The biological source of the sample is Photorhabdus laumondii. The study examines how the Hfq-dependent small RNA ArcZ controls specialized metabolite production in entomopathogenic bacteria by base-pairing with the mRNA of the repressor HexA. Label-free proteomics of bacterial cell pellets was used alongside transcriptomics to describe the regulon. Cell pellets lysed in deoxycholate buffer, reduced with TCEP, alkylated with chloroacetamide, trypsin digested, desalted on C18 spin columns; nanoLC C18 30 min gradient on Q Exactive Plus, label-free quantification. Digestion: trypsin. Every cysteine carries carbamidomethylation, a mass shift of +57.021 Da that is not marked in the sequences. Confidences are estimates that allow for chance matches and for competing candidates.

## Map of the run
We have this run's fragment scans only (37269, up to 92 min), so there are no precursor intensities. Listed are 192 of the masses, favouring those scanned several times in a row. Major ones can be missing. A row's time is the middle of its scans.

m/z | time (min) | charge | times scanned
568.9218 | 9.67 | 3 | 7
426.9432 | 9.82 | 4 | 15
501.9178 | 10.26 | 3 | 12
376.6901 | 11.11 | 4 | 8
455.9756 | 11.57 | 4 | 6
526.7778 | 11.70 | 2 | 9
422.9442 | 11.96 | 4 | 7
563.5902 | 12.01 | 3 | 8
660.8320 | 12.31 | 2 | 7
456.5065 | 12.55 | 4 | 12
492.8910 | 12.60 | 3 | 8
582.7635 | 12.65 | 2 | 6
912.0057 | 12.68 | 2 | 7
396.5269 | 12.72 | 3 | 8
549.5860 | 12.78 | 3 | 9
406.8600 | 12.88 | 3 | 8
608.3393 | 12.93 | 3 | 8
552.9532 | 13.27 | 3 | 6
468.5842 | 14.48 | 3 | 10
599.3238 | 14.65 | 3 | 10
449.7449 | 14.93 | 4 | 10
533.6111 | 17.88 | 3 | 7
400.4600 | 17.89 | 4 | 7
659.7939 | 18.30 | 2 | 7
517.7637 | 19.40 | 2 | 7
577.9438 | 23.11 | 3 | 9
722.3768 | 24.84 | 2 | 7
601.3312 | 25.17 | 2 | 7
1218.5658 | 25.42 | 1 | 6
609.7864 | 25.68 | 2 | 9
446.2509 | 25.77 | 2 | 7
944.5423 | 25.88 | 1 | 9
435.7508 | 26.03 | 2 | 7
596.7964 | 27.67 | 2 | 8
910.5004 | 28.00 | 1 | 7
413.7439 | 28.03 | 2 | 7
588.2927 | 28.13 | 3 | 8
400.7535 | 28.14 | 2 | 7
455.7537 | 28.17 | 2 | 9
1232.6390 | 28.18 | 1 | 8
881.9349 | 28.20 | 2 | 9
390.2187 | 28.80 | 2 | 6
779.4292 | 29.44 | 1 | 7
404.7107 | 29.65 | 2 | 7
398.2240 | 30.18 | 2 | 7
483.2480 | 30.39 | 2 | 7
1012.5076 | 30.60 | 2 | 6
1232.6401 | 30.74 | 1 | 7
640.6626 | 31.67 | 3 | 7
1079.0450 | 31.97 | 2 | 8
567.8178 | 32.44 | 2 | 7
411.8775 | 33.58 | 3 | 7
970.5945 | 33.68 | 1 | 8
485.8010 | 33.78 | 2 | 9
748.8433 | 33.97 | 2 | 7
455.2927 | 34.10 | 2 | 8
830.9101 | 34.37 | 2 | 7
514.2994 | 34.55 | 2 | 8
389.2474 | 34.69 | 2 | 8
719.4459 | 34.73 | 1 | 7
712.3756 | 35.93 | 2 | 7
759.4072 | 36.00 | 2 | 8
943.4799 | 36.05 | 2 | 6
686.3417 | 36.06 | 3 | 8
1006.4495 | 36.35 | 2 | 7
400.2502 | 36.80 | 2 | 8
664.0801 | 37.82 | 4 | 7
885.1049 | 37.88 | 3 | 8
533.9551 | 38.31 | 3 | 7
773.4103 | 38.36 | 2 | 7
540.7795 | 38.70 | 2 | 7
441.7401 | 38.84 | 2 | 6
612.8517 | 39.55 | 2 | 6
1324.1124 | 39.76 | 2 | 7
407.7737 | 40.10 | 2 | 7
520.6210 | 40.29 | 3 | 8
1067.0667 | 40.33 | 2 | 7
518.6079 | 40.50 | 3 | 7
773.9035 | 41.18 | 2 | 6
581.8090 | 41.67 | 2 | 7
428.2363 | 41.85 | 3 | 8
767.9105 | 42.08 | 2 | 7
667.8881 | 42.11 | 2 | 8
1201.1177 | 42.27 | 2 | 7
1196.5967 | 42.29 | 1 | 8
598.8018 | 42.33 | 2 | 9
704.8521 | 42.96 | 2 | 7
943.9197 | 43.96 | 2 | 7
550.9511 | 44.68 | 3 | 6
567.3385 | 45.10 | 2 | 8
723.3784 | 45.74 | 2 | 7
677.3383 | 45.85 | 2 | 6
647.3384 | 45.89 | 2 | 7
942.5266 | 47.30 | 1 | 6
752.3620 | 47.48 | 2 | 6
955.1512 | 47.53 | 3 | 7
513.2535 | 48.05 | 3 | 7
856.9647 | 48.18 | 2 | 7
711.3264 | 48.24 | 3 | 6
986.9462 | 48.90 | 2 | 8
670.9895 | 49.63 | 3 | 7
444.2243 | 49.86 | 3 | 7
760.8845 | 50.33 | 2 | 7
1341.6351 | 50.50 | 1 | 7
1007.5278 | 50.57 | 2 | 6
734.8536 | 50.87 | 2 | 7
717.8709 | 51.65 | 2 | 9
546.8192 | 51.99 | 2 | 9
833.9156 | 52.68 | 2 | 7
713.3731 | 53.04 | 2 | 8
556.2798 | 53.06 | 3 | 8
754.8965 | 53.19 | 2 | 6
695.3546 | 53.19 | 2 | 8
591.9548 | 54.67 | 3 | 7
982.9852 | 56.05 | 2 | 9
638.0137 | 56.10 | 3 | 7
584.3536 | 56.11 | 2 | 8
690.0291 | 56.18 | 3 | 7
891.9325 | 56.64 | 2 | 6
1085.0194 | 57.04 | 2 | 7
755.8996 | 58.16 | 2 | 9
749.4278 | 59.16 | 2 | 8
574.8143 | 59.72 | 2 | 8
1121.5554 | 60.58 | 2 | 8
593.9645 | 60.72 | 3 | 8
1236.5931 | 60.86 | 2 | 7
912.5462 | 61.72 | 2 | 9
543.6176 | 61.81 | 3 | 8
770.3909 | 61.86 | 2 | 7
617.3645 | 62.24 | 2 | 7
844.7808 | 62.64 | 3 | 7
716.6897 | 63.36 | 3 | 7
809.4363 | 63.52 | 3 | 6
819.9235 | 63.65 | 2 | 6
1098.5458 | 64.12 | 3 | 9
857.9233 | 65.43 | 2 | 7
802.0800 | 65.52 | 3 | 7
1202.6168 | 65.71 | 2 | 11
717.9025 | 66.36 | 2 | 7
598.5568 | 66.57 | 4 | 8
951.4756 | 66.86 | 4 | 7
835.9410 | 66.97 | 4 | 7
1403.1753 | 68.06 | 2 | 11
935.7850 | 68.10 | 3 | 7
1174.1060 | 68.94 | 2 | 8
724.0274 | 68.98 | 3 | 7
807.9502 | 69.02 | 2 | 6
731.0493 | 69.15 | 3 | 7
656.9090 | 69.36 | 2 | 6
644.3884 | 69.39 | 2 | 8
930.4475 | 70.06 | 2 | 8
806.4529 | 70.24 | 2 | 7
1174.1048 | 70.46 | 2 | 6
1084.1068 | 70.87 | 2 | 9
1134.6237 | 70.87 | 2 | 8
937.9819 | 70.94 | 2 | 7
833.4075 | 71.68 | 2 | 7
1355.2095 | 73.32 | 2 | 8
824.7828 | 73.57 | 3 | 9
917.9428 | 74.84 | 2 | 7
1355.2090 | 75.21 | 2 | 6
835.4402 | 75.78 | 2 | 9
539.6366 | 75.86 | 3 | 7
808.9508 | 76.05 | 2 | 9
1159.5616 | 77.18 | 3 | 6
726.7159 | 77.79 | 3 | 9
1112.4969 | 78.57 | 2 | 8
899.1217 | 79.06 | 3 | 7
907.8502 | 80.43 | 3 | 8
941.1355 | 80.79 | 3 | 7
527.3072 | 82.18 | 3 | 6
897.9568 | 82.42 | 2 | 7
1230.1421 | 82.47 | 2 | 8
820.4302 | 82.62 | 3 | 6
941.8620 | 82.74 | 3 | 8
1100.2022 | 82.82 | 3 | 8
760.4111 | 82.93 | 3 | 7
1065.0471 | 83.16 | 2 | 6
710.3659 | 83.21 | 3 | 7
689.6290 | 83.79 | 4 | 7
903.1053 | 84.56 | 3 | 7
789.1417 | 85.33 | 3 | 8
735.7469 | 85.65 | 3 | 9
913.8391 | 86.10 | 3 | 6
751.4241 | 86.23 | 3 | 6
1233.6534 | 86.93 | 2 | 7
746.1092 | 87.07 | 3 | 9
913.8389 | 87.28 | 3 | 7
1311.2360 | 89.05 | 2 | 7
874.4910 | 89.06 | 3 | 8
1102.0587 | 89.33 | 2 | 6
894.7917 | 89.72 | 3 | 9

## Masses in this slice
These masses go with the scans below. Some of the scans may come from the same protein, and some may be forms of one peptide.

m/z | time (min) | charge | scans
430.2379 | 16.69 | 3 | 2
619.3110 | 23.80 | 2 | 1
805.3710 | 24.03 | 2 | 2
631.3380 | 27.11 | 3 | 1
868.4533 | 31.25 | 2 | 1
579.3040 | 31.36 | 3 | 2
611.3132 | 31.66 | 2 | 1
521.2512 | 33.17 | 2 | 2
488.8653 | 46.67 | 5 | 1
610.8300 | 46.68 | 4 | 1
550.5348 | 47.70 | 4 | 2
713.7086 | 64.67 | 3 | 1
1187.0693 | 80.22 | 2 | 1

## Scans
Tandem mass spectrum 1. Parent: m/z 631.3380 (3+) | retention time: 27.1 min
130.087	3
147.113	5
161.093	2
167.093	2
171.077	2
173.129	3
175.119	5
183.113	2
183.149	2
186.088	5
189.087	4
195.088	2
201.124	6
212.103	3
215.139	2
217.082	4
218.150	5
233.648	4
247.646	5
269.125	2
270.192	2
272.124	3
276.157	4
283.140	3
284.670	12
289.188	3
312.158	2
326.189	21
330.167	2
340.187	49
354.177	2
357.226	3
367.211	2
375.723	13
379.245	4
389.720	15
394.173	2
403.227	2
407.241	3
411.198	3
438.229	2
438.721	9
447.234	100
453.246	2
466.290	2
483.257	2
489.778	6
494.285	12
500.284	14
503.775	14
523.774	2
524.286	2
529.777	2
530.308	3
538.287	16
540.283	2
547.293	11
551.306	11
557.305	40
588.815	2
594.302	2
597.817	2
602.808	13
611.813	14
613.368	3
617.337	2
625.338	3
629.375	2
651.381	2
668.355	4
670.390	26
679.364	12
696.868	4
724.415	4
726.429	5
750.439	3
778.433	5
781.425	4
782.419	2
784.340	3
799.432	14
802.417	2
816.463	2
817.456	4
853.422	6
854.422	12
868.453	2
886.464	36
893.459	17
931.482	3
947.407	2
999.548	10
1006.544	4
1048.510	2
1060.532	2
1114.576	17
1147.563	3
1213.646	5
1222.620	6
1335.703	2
Sequence: RLSHGQVDLSELGPNAAK, confident, 99%
From: Glutamine--fructose-6-phosphate aminotransferase [isomerizing] (glmS, Q7NA97)
Labelled peaks:
y1	147.113
y2	218.150
y3	289.188
y4	403.227
y5	500.284
y6	557.305
y7	670.390
y8	799.432
y9	886.464
y10	999.548
y11	1114.576
y12	1213.646
y17(2+)	868.453
b2	270.192
b3	357.226
b4	494.285
b4(2+)	247.646
b5	551.306
b5(2+)	276.157
b6	679.364
b6(2+)	340.187
b7	778.433
b7(2+)	389.720
b8	893.459
b8(2+)	447.234
b9	1006.544
b9(2+)	503.775
b10(2+)	547.293
b11	1222.620
b11(2+)	611.813
b12	1335.703
b12(2+)	668.355
b13(2+)	696.868
b15(2+)	802.417
y1-NH3	130.087
y2-NH3	201.124
y5-NH3	483.257
y6-NH3	540.283
y8-H2O	781.425
b8-H2O(2+)	438.229
b8-NH3(2+)	438.721
b10-H2O(2+)	538.287
b11-H2O(2+)	602.808
a4	466.290
a7	750.439
parent-H2O(3+)	625.338
int(HG-CO)	167.093
int(GQ)	186.088
int(SE-CO)	189.087
int(HG)	195.088
int(PN)	212.103
int(SE)	217.082
int(GPN)	269.125
int(PNA)	283.140
int(LSE-H2O)	312.158
int(LSE)	330.167
int(PNAA)	354.177
y8-H2O 13C	782.419

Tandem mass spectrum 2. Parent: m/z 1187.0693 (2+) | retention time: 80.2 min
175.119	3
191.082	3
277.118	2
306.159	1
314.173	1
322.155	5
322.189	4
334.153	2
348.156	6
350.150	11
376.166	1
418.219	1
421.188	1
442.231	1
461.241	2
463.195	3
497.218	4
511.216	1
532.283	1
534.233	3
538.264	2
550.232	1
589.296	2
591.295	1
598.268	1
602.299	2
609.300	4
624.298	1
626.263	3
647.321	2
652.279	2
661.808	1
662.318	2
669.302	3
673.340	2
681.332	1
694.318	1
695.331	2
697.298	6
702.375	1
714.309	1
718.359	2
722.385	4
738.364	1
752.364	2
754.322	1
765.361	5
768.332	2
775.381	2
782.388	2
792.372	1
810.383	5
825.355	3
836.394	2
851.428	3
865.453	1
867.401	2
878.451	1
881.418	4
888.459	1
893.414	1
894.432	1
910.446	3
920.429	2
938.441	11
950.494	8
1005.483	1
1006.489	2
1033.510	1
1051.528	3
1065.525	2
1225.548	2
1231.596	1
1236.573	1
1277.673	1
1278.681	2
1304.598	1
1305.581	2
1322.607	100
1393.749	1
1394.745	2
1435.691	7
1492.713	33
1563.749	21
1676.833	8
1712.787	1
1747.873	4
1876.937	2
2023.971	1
Sequence: YWFEALAGIPCDVEIASEFR, confident, 99%
From: Glutamine--fructose-6-phosphate aminotransferase [isomerizing] (glmS, Q7NA97)
Labelled peaks:
y1	175.119
y2	322.189
y4	538.264
y5	609.300
y6	722.385
y7	851.428
y8	950.494
y9	1065.525
y10	1225.548
y11	1322.607
y11(2+)	661.808
y12	1435.691
y13	1492.713
y14	1563.749
y15	1676.833
y16	1747.873
y18	2023.971
b2	350.150
b3	497.218
b4	626.263
b5	697.298
b6	810.383
b7	881.418
b8	938.441
b9	1051.528
y5-H2O	591.295
y11-H2O	1304.598
y11-NH3	1305.581
b6-H2O	792.372
b8-H2O	920.429
b9-H2O	1033.510
a2	322.155
a4	598.268
a5	669.302
a6	782.388
a8	910.446
int(FE)	277.118
int(WF-CO)	306.159
int(EAL)	314.173
int(WF)	334.153
int(FEA)	348.156
int(FEAL)	461.241
int(WFE)	463.195
int(WFEA)	534.233
int(PCDVEI)	714.309
y11(2+) 13C	662.318

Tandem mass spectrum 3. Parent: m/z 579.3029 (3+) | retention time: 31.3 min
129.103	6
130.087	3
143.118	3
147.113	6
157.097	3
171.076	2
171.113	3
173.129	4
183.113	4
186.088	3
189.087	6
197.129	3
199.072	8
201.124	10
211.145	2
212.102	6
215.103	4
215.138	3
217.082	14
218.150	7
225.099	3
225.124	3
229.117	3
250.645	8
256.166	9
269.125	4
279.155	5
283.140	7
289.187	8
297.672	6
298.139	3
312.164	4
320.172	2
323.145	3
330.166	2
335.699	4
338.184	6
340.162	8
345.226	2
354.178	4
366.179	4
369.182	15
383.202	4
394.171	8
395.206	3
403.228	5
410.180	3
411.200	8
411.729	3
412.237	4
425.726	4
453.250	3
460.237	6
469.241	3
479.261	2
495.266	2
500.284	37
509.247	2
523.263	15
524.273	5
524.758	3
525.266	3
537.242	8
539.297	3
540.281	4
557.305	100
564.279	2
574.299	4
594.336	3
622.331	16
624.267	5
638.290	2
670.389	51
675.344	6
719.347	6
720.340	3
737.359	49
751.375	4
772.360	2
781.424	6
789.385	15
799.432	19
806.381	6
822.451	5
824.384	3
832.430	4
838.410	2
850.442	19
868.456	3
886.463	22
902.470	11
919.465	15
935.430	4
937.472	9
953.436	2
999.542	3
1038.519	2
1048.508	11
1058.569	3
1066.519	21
Compared with scan 1, this peptide measures about 156.11 Da lighter. Recurring here: scan 1's y3, y4, y5, y6, y7, y8, y9 and y10. Moved by the same mass: that scan's b3 to 201.124 (b2 here), b4 to 338.184 (b3 here), b5 to 395.206 (b4 here), b6 to 523.263 (b5 here), b7 to 622.331 (b6 here).
Sequence: LSHGQVDLSELGPNAAK, confident, 99%
From: Glutamine--fructose-6-phosphate aminotransferase [isomerizing] (glmS, Q7NA97)
Labelled peaks:
y1	147.113
y2	218.150
y3	289.187
y4	403.228
y5	500.284
y5(2+)	250.645
y6	557.305
y6(2+)	279.155
y7	670.389
y7(2+)	335.699
y8	799.432
y9	886.463
y10	999.542
b2	201.124
b3	338.184
b4	395.206
b5	523.263
b6	622.331
b7	737.359
b7(2+)	369.182
b8	850.442
b8(2+)	425.726
b9	937.472
b9(2+)	469.241
b10	1066.519
y1-H2O	129.103
y1-NH3	130.087
y6-NH3	540.281
y8-H2O	781.424
y9-H2O	868.456
b2-H2O	183.113
b3-H2O	320.172
b7-H2O	719.347
b8-H2O	832.430
b9-H2O	919.465
b9-H2O(2+)	460.237
b10-H2O	1048.508
b10-H2O(2+)	524.758
b15-NH3(2+)	751.375
a2	173.129
a5	495.266
a6	594.336
a8	822.451
a10	1038.519
int(LG-CO)	143.118
int(LG)	171.113
int(GQ)	186.088
int(SE-CO)	189.087
int(SE-H2O)	199.072
int(PN)	212.102
int(VD)	215.103
int(SE)	217.082
int(SH)	225.099
int(DL)	229.117
int(GPN)	269.125
int(PNA)	283.140
int(HGQ)	323.145
int(LSE)	330.166
int(GPNA)	340.162
int(PNAA)	354.178
int(SHGQ)	410.180
b5 13C	524.273
b10-H2O(2+) 13C	525.266
b7-H2O 13C	720.340

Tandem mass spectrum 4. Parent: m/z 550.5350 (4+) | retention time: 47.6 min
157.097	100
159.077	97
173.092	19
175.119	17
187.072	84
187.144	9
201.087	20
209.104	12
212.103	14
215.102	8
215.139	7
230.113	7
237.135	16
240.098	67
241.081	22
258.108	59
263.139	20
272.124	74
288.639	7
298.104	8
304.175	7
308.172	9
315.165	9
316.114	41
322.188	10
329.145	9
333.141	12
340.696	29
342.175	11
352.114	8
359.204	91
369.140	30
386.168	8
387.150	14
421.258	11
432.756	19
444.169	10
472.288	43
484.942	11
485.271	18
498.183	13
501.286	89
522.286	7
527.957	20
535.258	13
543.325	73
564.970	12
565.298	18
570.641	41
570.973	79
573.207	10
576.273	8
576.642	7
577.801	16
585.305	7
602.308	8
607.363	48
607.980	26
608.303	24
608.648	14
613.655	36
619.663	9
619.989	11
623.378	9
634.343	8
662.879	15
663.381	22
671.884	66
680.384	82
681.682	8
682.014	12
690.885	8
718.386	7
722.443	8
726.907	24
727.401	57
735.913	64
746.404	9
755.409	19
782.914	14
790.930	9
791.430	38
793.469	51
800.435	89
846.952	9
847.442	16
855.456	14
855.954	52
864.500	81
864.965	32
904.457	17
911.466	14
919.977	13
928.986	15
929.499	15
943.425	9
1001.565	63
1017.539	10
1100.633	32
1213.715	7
Sequence: GVDAEQEQEIVHALHALPSR, confident, 99%
From: Glutamine--fructose-6-phosphate aminotransferase [isomerizing] (glmS, Q7NA97)
Labelled peaks:
y1	175.119
y3	359.204
y4	472.288
y5	543.325
y6	680.384
y6(2+)	340.696
y7	793.469
y8	864.500
y8(2+)	432.756
y9	1001.565
y9(2+)	501.286
y10	1100.633
y11	1213.715
y11(2+)	607.363
y12(2+)	671.884
y13(2+)	735.913
y14(2+)	800.435
y15(3+)	576.642
y16(2+)	928.986
y16(3+)	619.663
y18(3+)	681.682
b2	157.097
b3	272.124
y3-NH3	342.175
y12-H2O(2+)	662.879
y13-H2O(2+)	726.907
y13-NH3(2+)	727.401
y14-H2O(2+)	791.430
y15-H2O(2+)	855.456
y15-NH3(2+)	855.954
y16-H2O(2+)	919.977
int(DA-CO)	159.077
int(AE-CO)	173.092
int(DA)	187.072
int(AE)	201.087
int(HA)	209.104
int(VD)	215.102
int(EQ-CO)	230.113
int(VH)	237.135
int(EQ-H2O)	240.098
int(EQ)	258.108
int(DAE-H2O)	298.104
int(VHA)	308.172
int(DAE)	316.114
int(HAL)	322.188
int(AEQ)	329.145
int(EQE-H2O)	369.140
int(QEQ)	386.168
int(EQE)	387.150
int(IVHA)	421.258
int(DAEQ)	444.169
y16(3+) 13C	619.989
y12-H2O(2+) 13C	663.381
y18(3+) 13C	682.014
y16(2+) 13C	929.499
Probably co-isolated: AAEIIHIGQAIMEQK (3+, m/z 551.30): y4 535.258, y7 847.442, y8 904.457, y9 1017.539

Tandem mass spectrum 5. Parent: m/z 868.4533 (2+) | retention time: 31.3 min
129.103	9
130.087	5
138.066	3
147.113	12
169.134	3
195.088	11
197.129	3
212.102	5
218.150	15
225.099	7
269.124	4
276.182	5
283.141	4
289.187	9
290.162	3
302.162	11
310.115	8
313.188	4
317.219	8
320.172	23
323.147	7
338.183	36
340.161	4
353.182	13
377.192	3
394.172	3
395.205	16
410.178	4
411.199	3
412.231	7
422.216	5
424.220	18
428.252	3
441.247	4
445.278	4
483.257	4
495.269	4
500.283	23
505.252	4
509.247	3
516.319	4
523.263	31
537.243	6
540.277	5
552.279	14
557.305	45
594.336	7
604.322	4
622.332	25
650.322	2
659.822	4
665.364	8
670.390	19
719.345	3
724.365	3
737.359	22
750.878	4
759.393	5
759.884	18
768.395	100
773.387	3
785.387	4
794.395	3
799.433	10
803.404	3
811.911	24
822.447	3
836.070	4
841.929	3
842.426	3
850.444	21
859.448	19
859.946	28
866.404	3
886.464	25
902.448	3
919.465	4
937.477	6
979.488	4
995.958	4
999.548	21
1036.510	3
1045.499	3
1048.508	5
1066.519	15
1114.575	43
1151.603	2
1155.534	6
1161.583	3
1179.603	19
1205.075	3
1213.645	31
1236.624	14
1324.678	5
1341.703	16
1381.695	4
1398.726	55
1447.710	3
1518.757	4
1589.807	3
Same neutral mass as scan 3, at another charge and at about the same time. Shared peaks include that scan's y2, y3, y5, y6, y7, y8, y9 and y10.
Sequence: LSHGQVDLSELGPNAAK, confident, 99%
From: Glutamine--fructose-6-phosphate aminotransferase [isomerizing] (glmS, Q7NA97)
Labelled peaks:
y1	147.113
y2	218.150
y3	289.187
y5	500.283
y6	557.305
y7	670.390
y8	799.433
y9	886.464
y10	999.548
y11	1114.575
y12	1213.645
y13	1341.703
y14	1398.726
y15(2+)	768.395
y16(2+)	811.911
b3	338.183
b4	395.205
b5	523.263
b6	622.332
b7	737.359
b8	850.444
b9	937.477
b10	1066.519
b11	1179.603
b12	1236.624
b14	1447.710
b14(2+)	724.365
b15	1518.757
b15(2+)	759.884
b16	1589.807
y1-H2O	129.103
y1-NH3	130.087
y5-NH3	483.257
y6-NH3	540.277
y13-NH3	1324.678
y14-NH3	1381.695
y15-H2O(2+)	759.393
y16-NH3(2+)	803.404
b3-H2O	320.172
b4-H2O	377.192
b5-H2O	505.252
b6-H2O	604.322
b7-H2O	719.345
b9-H2O	919.465
b10-H2O	1048.508
b11-H2O	1161.583
b15-H2O(2+)	750.878
a5	495.269
a6	594.336
a8	822.447
a11	1151.603
parent-H2O(2+)	859.448
parent-NH3(2+)	859.946
int(HG)	195.088
int(PN)	212.102
int(SH)	225.099
int(GPN)	269.124
int(PNA)	283.141
int(HGQ)	323.147
int(GPNA)	340.161
int(SHGQ)	410.178
int(HGQV)	422.216

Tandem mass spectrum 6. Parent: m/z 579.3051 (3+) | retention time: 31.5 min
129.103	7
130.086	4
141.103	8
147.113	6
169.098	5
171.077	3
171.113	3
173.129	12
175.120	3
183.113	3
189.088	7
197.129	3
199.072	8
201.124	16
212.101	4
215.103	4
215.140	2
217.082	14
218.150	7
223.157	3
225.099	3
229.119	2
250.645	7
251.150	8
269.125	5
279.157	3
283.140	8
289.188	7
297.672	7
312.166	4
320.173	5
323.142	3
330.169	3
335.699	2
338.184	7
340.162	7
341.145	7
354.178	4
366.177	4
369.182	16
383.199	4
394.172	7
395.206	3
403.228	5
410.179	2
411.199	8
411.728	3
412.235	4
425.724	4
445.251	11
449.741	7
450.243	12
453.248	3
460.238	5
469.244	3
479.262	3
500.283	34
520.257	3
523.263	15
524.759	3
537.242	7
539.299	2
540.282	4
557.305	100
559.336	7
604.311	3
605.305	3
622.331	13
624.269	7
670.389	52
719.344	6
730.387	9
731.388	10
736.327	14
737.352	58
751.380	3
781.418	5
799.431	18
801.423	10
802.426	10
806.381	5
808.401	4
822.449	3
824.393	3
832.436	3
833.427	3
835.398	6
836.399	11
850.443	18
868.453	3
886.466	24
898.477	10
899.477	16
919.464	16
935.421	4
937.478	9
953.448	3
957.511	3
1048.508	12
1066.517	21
Same neutral mass as scan 5, at another charge and at about the same time. The peaks in common include that scan's y1, y2, y3, y5, y6, y7, y8 and y9.
Sequence: LSHGQVDLSELGPNAAK, confident, 99%
From: Glutamine--fructose-6-phosphate aminotransferase [isomerizing] (glmS, Q7NA97)
Labelled peaks:
y1	147.113
y2	218.150
y3	289.188
y4	403.228
y5	500.283
y5(2+)	250.645
y6	557.305
y6(2+)	279.157
y7	670.389
y7(2+)	335.699
y8	799.431
y9	886.466
b2	201.124
b3	338.184
b4	395.206
b5	523.263
b6	622.331
b7	737.352
b7(2+)	369.182
b8	850.443
b8(2+)	425.724
b9	937.478
b9(2+)	469.244
b10	1066.517
y1-H2O	129.103
y1-NH3	130.086
y6-NH3	540.282
y8-H2O	781.418
y9-H2O	868.453
b2-H2O	183.113
b3-H2O	320.173
b6-NH3	605.305
b7-H2O	719.344
b8-H2O	832.436
b9-H2O	919.464
b9-H2O(2+)	460.238
b10-H2O	1048.508
b10-H2O(2+)	524.759
a2	173.129
a8	822.449
int(LG)	171.113
int(SE-CO)	189.088
int(SE-H2O)	199.072
int(PN)	212.101
int(VD)	215.103
int(SE)	217.082
int(SH)	225.099
int(DL)	229.119
int(GPN)	269.125
int(PNA)	283.140
int(HGQ)	323.142
int(LSE)	330.169
int(GPNA)	340.162
int(PNAA)	354.178
int(SHGQ)	410.179
b8-H2O 13C	833.427
Probably co-isolated: HLGPDTDVPAGDIGVGGR (3+, m/z 578.29): y1 175.120, b2 251.150, y5 445.251, b5 520.257, y8 730.387, b7 736.327, y9 801.423, b8 835.398, y10 898.477

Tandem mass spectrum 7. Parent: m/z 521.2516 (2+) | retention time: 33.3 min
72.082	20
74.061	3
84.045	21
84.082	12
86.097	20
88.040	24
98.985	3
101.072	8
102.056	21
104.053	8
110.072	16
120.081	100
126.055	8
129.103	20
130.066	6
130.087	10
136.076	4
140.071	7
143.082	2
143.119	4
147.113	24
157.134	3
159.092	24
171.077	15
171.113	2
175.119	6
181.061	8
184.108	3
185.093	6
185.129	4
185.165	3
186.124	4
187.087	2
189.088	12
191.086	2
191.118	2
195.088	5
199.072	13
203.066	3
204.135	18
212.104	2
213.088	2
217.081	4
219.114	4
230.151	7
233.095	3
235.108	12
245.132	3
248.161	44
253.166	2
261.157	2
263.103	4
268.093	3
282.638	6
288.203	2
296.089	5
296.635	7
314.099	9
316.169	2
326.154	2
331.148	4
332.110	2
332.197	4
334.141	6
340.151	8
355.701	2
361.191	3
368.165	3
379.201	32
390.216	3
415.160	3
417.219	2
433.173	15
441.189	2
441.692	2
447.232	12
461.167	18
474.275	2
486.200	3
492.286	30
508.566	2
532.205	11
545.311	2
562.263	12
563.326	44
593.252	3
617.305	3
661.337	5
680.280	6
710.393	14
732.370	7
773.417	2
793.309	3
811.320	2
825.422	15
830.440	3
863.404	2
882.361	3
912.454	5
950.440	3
Sequence: ESDFALMTK, confident, 99%
From: Glutamine--fructose-6-phosphate aminotransferase [isomerizing] (glmS, Q7NA97)
Labelled peaks:
y1	147.113
y2	248.161
y3	379.201
y4	492.286
y5	563.326
y6	710.393
y6(2+)	355.701
y7	825.422
y8	912.454
b2	217.081
b3	332.110
y1-H2O	129.103
y1-NH3	130.087
y2-H2O	230.151
y3-H2O	361.191
y4-H2O	474.275
y5-H2O	545.311
b2-H2O	199.072
b3-H2O	314.099
b4-H2O	461.167
b5-H2O	532.205
a1	102.056
a2	189.088
int(AL-CO)	157.134
int(AL)	185.129
int(FA-CO)	191.118
int(SD)	203.066
int(FA)	219.114
int(MT)	233.095
int(DF-CO)	235.108
int(LM)	245.132
int(DF)	263.103
int(ALM)	316.169
int(FAL)	332.197
int(DFA)	334.141
int(ALMT)	417.219
imm(T)	74.061
imm(E-H2O)	84.045
imm(K-NH3)	84.082
imm(L/I)	86.097
imm(D)	88.040
imm(M)	104.053
imm(F)	120.081

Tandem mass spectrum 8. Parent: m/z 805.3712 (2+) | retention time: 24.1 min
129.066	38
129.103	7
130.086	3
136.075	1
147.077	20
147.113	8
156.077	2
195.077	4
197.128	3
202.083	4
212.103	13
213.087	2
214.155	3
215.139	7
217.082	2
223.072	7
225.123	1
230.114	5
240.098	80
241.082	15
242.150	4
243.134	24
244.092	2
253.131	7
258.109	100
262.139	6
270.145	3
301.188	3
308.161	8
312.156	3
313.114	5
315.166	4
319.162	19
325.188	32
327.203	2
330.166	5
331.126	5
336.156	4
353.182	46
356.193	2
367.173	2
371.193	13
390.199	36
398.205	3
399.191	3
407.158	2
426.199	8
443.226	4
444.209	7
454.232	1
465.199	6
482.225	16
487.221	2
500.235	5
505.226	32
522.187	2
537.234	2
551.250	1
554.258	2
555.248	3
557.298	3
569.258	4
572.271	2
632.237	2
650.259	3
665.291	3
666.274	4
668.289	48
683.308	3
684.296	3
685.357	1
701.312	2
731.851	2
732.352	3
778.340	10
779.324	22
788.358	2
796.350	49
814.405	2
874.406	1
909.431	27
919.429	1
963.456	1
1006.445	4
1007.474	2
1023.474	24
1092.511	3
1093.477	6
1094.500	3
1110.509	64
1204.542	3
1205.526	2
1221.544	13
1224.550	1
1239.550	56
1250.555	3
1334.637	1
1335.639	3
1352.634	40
Sequence: EQIESNIQYDAGDK, confident, 99%
From: Glutamine--fructose-6-phosphate aminotransferase [isomerizing] (glmS, Q7NA97)
Labelled peaks:
y1	147.113
y2	262.139
y3	319.162
y4	390.199
y5	505.226
y6	668.289
y7	796.350
y8	909.431
y9	1023.474
y10	1110.509
y11	1239.550
y12	1352.634
b2	258.109
b3	371.193
b4	500.235
b6	701.312
y1-H2O	129.103
y1-NH3	130.086
y7-H2O	778.340
y7-NH3	779.324
y9-NH3	1006.445
y10-NH3	1093.477
y11-H2O	1221.544
y13-H2O(2+)	731.851
b2-H2O	240.098
b2-NH3	241.082
b3-H2O	353.182
b4-H2O	482.225
b5-H2O	569.258
a2	230.114
int(AG)	129.066
int(SN)	202.083
int(QI-CO)	214.155
int(IE-CO)	215.139
int(ES)	217.082
int(IE-H2O)	225.123
int(QI)	242.150
int(IE)	243.134
int(DAG)	244.092
int(IES-H2O)	312.156
int(ESN-H2O)	313.114
int(SNI)	315.166
int(IES)	330.166
int(ESN)	331.126
int(NIQ)	356.193
int(QYD)	407.158
int(SNIQ)	443.226
int(IESN)	444.209
imm(Y)	136.075
y13-H2O(2+) 13C	732.352

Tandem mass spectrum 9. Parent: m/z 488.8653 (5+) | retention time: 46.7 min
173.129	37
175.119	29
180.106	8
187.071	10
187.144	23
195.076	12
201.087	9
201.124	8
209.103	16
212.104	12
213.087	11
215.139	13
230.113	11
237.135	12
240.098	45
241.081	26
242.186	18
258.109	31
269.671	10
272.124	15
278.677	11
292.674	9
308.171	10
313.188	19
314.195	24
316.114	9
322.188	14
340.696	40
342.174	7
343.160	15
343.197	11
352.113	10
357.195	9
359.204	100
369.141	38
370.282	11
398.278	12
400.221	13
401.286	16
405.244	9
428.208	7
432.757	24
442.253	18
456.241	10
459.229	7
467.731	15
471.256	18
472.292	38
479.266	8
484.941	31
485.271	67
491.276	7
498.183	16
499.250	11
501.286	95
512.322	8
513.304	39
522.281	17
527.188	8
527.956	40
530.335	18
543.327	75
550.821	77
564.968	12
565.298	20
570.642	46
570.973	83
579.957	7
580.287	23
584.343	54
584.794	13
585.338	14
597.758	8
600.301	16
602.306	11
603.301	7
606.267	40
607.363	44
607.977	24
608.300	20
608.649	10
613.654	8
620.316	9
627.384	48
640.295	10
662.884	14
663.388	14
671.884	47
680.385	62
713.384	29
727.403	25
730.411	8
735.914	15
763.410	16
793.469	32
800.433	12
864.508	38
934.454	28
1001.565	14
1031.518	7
Against scan 4, the neutral mass is about 241.18 Da heavier. Recurring here: that scan's y8, y8(2+), y9, y9(2+), y11(2+), y12(2+), y13(2+) and y14(2+). Shifted by that mass: scan 4's b2 to 398.278 (b4 here), b3 to 513.304 (b5 here).
Sequence: LKGVDAEQEQEIVHALHALPSR, confident, 99%
From: Glutamine--fructose-6-phosphate aminotransferase [isomerizing] (glmS, Q7NA97)
Labelled peaks:
y1	175.119
y3	359.204
y3(2+)	180.106
y4	472.292
y5	543.327
y6	680.385
y6(2+)	340.696
y7	793.469
y8	864.508
y8(2+)	432.757
y9	1001.565
y9(2+)	501.286
y10(2+)	550.821
y11(2+)	607.363
y11(3+)	405.244
y12(2+)	671.884
y13(2+)	735.914
y14(2+)	800.433
b2	242.186
b4	398.278
b5	513.304
b6	584.343
b6(2+)	292.674
b7	713.384
b7(2+)	357.195
y3-NH3	342.174
y12-H2O(2+)	662.884
y13-NH3(2+)	727.403
a4	370.282
int(DA)	187.071
int(AE)	201.087
int(HA)	209.103
int(EQ-CO)	230.113
int(VH)	237.135
int(EQ-H2O)	240.098
int(EQ)	258.109
int(GVD)	272.124
int(VHA)	308.171
int(DAE)	316.114
int(HAL)	322.188
int(GVDA)	343.160
int(KGVD)	400.221
int(EIVH)	479.266
b6 13C	585.338
y12-H2O(2+) 13C	663.388

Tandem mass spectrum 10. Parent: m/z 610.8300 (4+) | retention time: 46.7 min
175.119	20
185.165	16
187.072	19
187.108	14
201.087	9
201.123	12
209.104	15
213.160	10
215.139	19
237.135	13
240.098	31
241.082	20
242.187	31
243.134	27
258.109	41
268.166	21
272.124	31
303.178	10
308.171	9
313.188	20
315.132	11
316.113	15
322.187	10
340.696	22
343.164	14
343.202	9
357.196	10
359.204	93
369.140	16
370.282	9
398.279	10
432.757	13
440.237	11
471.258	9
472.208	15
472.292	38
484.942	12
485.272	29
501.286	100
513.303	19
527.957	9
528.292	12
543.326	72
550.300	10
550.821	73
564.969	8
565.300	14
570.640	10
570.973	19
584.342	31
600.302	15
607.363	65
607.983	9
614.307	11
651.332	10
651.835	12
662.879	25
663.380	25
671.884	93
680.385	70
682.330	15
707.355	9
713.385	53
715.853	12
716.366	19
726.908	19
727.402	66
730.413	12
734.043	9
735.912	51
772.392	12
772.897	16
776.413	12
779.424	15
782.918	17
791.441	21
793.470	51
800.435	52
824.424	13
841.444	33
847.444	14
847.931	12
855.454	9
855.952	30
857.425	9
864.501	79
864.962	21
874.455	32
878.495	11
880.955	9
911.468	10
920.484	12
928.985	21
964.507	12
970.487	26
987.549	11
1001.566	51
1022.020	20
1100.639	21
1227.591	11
Same neutral mass as scan 9, in a different charge state and at about the same time. The peaks in common include scan 9's y8(2+), y9, y9(2+), y10(2+), y11(2+), y12(2+), y13(2+) and y14(2+).
Sequence: LKGVDAEQEQEIVHALHALPSR, confident, 99%
From: Glutamine--fructose-6-phosphate aminotransferase [isomerizing] (glmS, Q7NA97)
Labelled peaks:
y1	175.119
y3	359.204
y4	472.292
y5	543.326
y6	680.385
y6(2+)	340.696
y7	793.470
y8	864.501
y8(2+)	432.757
y9	1001.566
y9(2+)	501.286
y10	1100.639
y10(2+)	550.821
y11(2+)	607.363
y12(2+)	671.884
y13(2+)	735.912
y14(2+)	800.435
y16(2+)	928.985
y17(2+)	964.507
y18(2+)	1022.020
y21(3+)	776.413
b2	242.187
b4	398.279
b5	513.303
b6	584.342
b7	713.385
b7(2+)	357.196
b8	841.444
b9	970.487
b11	1227.591
b15(2+)	824.424
y12-H2O(2+)	662.879
y13-H2O(2+)	726.908
y13-NH3(2+)	727.402
y15-H2O(2+)	855.454
y15-NH3(2+)	855.952
a4	370.282
int(IV-CO)	185.165
int(DA)	187.072
int(AE)	201.087
int(HA)	209.104
int(IV)	213.160
int(EI-CO)	215.139
int(VH)	237.135
int(EQ-H2O)	240.098
int(EI)	243.134
int(EQ)	258.109
int(GVD)	272.124
int(VHA)	308.171
int(DAE)	316.113
int(HAL)	322.187
int(GVDA)	343.164
y12-H2O(2+) 13C	663.380
Probably co-isolated: VSVLEGEQLGTYLHGAR (3+, m/z 610.32): b2 187.108, y3 303.178, y4 440.237, y8 874.455, y9 987.549

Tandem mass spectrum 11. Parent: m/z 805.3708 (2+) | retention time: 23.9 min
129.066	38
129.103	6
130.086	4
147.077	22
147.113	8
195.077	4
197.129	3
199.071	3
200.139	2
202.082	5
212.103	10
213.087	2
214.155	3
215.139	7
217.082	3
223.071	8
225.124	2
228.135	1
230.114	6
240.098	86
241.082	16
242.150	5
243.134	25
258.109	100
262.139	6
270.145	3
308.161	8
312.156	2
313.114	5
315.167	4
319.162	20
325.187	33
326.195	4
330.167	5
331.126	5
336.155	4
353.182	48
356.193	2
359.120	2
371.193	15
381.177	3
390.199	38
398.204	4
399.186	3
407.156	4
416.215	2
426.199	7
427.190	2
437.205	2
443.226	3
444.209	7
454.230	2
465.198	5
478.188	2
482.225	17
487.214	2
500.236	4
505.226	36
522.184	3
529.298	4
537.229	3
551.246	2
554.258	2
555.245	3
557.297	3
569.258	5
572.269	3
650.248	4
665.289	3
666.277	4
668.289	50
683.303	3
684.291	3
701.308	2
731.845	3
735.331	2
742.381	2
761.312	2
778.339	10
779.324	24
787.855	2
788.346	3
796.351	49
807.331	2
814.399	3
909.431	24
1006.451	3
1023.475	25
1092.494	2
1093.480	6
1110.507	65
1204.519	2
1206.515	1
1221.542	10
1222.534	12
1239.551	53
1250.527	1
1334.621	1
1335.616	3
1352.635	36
The same precursor as scan 8 and at about the same time. Recurring here: that scan's y5, y6, y7, y8, y9, y10, y11 and y12.
Sequence: EQIESNIQYDAGDK, confident, 99%
From: Glutamine--fructose-6-phosphate aminotransferase [isomerizing] (glmS, Q7NA97)
Labelled peaks:
y1	147.113
y2	262.139
y3	319.162
y4	390.199
y5	505.226
y6	668.289
y7	796.351
y8	909.431
y9	1023.475
y10	1110.507
y11	1239.551
y12	1352.635
b2	258.109
b3	371.193
b4	500.236
b6	701.308
b7	814.399
y1-H2O	129.103
y1-NH3	130.086
y5-H2O	487.214
y7-H2O	778.339
y7-NH3	779.324
y9-NH3	1006.451
y10-H2O	1092.494
y10-NH3	1093.480
y11-H2O	1221.542
y11-NH3	1222.534
y12-H2O	1334.621
y12-NH3	1335.616
y13-H2O(2+)	731.845
b2-H2O	240.098
b2-NH3	241.082
b3-H2O	353.182
b4-H2O	482.225
b5-H2O	569.258
b6-H2O	683.303
b6-NH3	684.291
a2	230.114
int(AG)	129.066
int(ES-H2O)	199.071
int(NI-CO)	200.139
int(SN)	202.082
int(QI-CO)	214.155
int(IE-CO)	215.139
int(ES)	217.082
int(IE-H2O)	225.124
int(NI)	228.135
int(QI)	242.150
int(IE)	243.134
int(IES-H2O)	312.156
int(ESN-H2O)	313.114
int(SNI)	315.167
int(IES)	330.167
int(ESN)	331.126
int(NIQ)	356.193
int(DAGD)	359.120
int(QYD)	407.156
int(SNIQ)	443.226
int(IESN)	444.209
int(QYDA)	478.188

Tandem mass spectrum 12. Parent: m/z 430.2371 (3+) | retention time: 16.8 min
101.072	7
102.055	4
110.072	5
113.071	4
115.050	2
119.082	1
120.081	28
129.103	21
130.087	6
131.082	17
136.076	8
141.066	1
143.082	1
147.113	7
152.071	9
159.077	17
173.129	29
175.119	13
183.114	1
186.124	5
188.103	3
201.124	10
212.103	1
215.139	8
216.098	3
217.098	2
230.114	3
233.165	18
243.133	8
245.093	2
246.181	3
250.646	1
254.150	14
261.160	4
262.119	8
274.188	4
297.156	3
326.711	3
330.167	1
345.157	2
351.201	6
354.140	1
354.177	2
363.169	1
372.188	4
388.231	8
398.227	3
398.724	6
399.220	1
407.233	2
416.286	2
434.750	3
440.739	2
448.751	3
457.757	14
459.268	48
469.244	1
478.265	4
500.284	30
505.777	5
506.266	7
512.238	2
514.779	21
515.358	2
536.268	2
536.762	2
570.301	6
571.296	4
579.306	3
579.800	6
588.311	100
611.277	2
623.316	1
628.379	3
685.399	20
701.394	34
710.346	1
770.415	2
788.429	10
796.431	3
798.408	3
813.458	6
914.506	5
Sequence: IFNTQGKPVER, confident, 99%
From: Glutamine--fructose-6-phosphate aminotransferase [isomerizing] (glmS, Q7NA97)
Labelled peaks:
y1	175.119
y4	500.284
y4(2+)	250.646
y5	628.379
y6	685.399
y7	813.458
y7(2+)	407.233
y8	914.506
y8(2+)	457.757
y9(2+)	514.779
y10(2+)	588.311
b2	261.160
y7-NH3	796.431
y7-H2O(2+)	398.227
y7-NH3(2+)	398.724
y8-H2O(2+)	448.751
y9-H2O(2+)	505.777
y9-NH3(2+)	506.266
y10-H2O(2+)	579.306
y10-NH3(2+)	579.800
a2	233.165
int(GK)	186.124
int(NT-CO)	188.103
int(TQ-H2O)	212.103
int(NT)	216.098
int(TQ)	230.114
int(FN)	262.119
int(FNT-H2O)	345.157
int(FNT)	363.169
imm(Q)	101.072
imm(E)	102.055
imm(F)	120.081
y7-NH3(2+) 13C	399.220

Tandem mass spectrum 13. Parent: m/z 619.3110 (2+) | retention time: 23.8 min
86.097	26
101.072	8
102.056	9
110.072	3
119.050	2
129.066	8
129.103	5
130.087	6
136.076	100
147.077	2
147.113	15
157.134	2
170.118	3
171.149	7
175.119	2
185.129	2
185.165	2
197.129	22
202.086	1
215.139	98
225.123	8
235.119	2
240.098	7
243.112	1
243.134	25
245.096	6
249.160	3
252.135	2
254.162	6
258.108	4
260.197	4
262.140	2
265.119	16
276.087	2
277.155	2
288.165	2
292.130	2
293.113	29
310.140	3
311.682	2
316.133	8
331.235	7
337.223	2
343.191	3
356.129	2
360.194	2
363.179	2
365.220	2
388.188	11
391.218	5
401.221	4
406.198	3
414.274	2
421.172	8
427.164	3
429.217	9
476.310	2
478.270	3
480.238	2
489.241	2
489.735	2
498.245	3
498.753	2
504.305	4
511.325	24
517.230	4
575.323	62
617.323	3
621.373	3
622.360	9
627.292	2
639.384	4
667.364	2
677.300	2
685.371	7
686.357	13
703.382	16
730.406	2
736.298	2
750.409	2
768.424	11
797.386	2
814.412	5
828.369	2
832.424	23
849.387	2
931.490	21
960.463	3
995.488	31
Sequence: EIYEQPM(+15.99)AIK, confident, 99%
From: Glutamine--fructose-6-phosphate aminotransferase [isomerizing] (glmS, Q7NA97)
Labelled peaks:
y1	147.113
y2	260.197
y3	331.235
y4	478.270
y5	575.323
y5(2+)	288.165
y6	703.382
y7	832.424
y8	995.488
y8(2+)	498.245
b2	243.134
b3	406.198
y1-H2O	129.103
y1-NH3	130.087
y4-CH4SO	414.274
y5-CH4SO	511.325
y6-CH4SO	639.384
y6-NH3	686.357
y7-CH4SO	768.424
y7-H2O	814.412
y8-CH4SO	931.490
y8-H2O(2+)	489.241
y8-NH3(2+)	489.735
b2-H2O	225.123
b3-H2O	388.188
b4-H2O	517.230
a1	102.056
a2	215.139
int(AI-CO)	157.134
int(AI)	185.129
int(EQ-H2O)	240.098
int(PM(+15.99))	245.096
int(IY-CO)	249.160
int(EQ)	258.108
int(YE-CO)	265.119
int(IY)	277.155
int(YE)	293.113
int(PM(+15.99)A)	316.133
int(YEQ)	421.172
int(PM(+15.99)AI)	429.217
imm(L/I)	86.097
imm(Q)	101.072
imm(Y)	136.076
y8(2+) 13C	498.753

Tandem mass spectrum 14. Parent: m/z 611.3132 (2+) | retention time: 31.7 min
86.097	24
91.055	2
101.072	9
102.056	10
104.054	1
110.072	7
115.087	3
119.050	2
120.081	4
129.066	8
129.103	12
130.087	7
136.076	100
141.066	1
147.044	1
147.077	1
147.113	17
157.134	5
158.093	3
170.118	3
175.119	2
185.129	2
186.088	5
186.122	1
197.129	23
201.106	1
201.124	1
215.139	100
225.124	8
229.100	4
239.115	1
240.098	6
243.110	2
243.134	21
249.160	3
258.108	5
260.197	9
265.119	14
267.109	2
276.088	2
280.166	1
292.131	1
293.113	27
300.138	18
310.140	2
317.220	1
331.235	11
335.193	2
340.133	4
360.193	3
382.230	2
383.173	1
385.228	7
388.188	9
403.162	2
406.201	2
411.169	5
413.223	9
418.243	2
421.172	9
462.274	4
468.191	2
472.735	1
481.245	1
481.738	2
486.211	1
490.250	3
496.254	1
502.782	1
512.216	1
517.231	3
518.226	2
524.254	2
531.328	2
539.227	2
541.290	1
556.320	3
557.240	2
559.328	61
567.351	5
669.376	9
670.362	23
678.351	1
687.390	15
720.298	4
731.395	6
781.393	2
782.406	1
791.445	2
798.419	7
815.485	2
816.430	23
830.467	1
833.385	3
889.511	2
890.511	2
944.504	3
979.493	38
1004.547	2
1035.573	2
Compared with scan 13, the neutral mass is about 16.00 Da lighter. The peaks in common include that scan's b2, b3, y1, y2 and y3. Shifted by that mass, divided by the ion's charge: that scan's y4 to 462.274, y5 to 559.328, y5(2+) to 280.166, y6 to 687.390, y7 to 816.430.
Sequence: EIYEQPMAIK, confident, 99%
From: Glutamine--fructose-6-phosphate aminotransferase [isomerizing] (glmS, Q7NA97)
Labelled peaks:
y1	147.113
y2	260.197
y3	331.235
y4	462.274
y5	559.328
y5(2+)	280.166
y6	687.390
y7	816.430
y8	979.493
y8(2+)	490.250
b2	243.134
b3	406.201
y1-H2O	129.103
y1-NH3	130.087
y6-NH3	670.362
y7-H2O	798.419
y8-H2O(2+)	481.245
y8-NH3(2+)	481.738
b2-H2O	225.124
b3-H2O	388.188
b4-H2O	517.231
a1	102.056
a2	215.139
int(AI-CO)	157.134
int(AI)	185.129
int(PM-CO)	201.106
int(PM)	229.100
int(EQ-H2O)	240.098
int(EQ)	258.108
int(YE-CO)	265.119
int(YE)	293.113
int(PMA)	300.138
int(YEQ-H2O)	403.162
int(PMAI)	413.223
int(YEQ)	421.172
int(YEQP)	518.226
imm(L/I)	86.097
imm(Q)	101.072
imm(M)	104.054
imm(Y)	136.076
Probably co-isolated: VKHPSEIVNVGDEIAVK (3+, m/z 612.01): y3 317.220, b6 678.351, y7 731.395, b7 791.445, y8 830.467, b8 890.511, y9 944.504, b9 1004.547

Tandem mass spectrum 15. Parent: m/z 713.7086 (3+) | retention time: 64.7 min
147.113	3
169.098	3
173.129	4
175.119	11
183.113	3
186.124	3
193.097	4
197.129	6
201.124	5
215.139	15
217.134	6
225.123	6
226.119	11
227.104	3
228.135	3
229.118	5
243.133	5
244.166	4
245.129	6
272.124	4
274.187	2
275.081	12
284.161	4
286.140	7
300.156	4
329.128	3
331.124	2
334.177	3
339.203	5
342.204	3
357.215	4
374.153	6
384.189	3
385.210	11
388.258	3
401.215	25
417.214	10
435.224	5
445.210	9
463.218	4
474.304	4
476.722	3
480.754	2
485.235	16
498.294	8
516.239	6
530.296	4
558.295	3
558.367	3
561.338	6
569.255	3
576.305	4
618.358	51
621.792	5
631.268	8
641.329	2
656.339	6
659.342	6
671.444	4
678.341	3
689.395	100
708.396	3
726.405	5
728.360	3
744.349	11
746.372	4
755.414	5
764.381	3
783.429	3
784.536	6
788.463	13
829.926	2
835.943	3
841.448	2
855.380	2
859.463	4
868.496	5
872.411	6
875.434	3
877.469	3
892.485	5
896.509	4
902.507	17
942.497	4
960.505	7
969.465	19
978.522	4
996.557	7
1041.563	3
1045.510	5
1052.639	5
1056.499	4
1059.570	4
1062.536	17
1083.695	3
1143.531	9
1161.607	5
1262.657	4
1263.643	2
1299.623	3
Sequence: ELGYLTSLTVCNVAGSSLVR, confident, 99%
From: Glutamine--fructose-6-phosphate aminotransferase [isomerizing] (glmS, Q7NA97)
Labelled peaks:
y1	175.119
y2	274.187
y4	474.304
y5	561.338
y6	618.358
y7	689.395
y8	788.463
y9	902.507
y10	1062.536
y11	1161.607
y12	1262.657
b2	243.133
b3	300.156
b4	463.218
b5	576.305
b7	764.381
b8	877.469
b9	978.522
y10-NH3	1045.510
b2-H2O	225.123
b4-H2O	445.210
b5-H2O	558.295
b6-H2O	659.342
b7-H2O	746.372
b8-H2O	859.463
b9-H2O	960.505
b10-H2O	1059.570
a2	215.139
a4	435.224
int(SL-CO)	173.129
int(SL-H2O)	183.113
int(SL)	201.124
int(VAG)	228.135
int(CN)	275.081
int(LGY)	334.177
int(VCN)	374.153
y12 13C	1263.643

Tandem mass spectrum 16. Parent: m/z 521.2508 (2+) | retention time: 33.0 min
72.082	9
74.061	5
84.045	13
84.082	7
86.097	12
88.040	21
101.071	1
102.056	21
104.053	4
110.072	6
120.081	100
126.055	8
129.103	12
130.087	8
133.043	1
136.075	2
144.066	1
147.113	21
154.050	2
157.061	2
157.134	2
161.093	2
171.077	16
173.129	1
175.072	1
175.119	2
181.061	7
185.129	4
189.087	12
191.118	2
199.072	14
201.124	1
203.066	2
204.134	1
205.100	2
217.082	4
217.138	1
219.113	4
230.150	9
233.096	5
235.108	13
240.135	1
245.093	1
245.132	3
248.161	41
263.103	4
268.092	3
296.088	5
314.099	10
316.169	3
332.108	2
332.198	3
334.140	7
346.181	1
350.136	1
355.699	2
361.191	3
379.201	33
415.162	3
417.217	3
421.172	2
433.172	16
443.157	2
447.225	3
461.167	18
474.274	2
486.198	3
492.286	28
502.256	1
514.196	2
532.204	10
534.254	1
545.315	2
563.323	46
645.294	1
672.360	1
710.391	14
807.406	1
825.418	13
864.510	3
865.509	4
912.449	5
The same precursor as scan 7 and at about the same time. The peaks in common include scan 7's y2, y3, y4, y5, y6, y6(2+), y7 and y8.
Sequence: ESDFALMTK, confident, 99%
From: Glutamine--fructose-6-phosphate aminotransferase [isomerizing] (glmS, Q7NA97)
Labelled peaks:
y1	147.113
y2	248.161
y3	379.201
y4	492.286
y5	563.323
y6	710.391
y6(2+)	355.699
y7	825.418
y8	912.449
b2	217.082
b3	332.108
y1-H2O	129.103
y1-NH3	130.087
y2-H2O	230.150
y3-H2O	361.191
y4-H2O	474.274
y5-H2O	545.315
y7-H2O	807.406
b2-H2O	199.072
b3-H2O	314.099
b4-H2O	461.167
b5-H2O	532.204
b6-H2O	645.294
a1	102.056
a2	189.087
int(AL-CO)	157.134
int(SD-CO)	175.072
int(AL)	185.129
int(FA-CO)	191.118
int(SD)	203.066
int(MT-CO)	205.100
int(LM-CO)	217.138
int(FA)	219.113
int(MT)	233.096
int(DF-CO)	235.108
int(LM)	245.132
int(DF)	263.103
int(ALM)	316.169
int(FAL)	332.198
int(DFA)	334.140
int(LMT)	346.181
int(SDF)	350.136
int(ALMT)	417.217
int(SDFA)	421.172
int(DFAL)	447.225
imm(T)	74.061
imm(E-H2O)	84.045
imm(K-NH3)	84.082
imm(L/I)	86.097
imm(D)	88.040
imm(M)	104.053
imm(F)	120.081

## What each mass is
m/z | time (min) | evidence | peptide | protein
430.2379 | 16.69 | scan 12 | IFNTQGKPVER | glmS
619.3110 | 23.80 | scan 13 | EIYEQPM(+15.99)AIK | glmS
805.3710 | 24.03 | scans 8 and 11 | EQIESNIQYDAGDK | glmS
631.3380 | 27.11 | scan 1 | RLSHGQVDLSELGPNAAK | glmS
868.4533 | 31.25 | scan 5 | LSHGQVDLSELGPNAAK | glmS
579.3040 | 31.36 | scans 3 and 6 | LSHGQVDLSELGPNAAK | glmS
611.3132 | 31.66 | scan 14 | EIYEQPMAIK | glmS
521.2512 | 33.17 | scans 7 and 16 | ESDFALMTK | glmS
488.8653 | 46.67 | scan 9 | LKGVDAEQEQEIVHALHALPSR | glmS
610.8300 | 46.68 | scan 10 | LKGVDAEQEQEIVHALHALPSR | glmS
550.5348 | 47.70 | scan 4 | GVDAEQEQEIVHALHALPSR | glmS
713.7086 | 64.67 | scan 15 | ELGYLTSLTVCNVAGSSLVR | glmS
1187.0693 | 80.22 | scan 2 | YWFEALAGIPCDVEIASEFR | glmS

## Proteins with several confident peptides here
- Scans 1, 2, 3, 4, 5, 6, 7, 8, 9, 10, 11, 12, 13, 14, 15 and 16: 10 peptides of Glutamine--fructose-6-phosphate aminotransferase [isomerizing] (glmS, Q7NA97). These scans cover residues 222-246, 256-265, 271-288, 313-332, 365-393 and 423-444 of its 609 residues.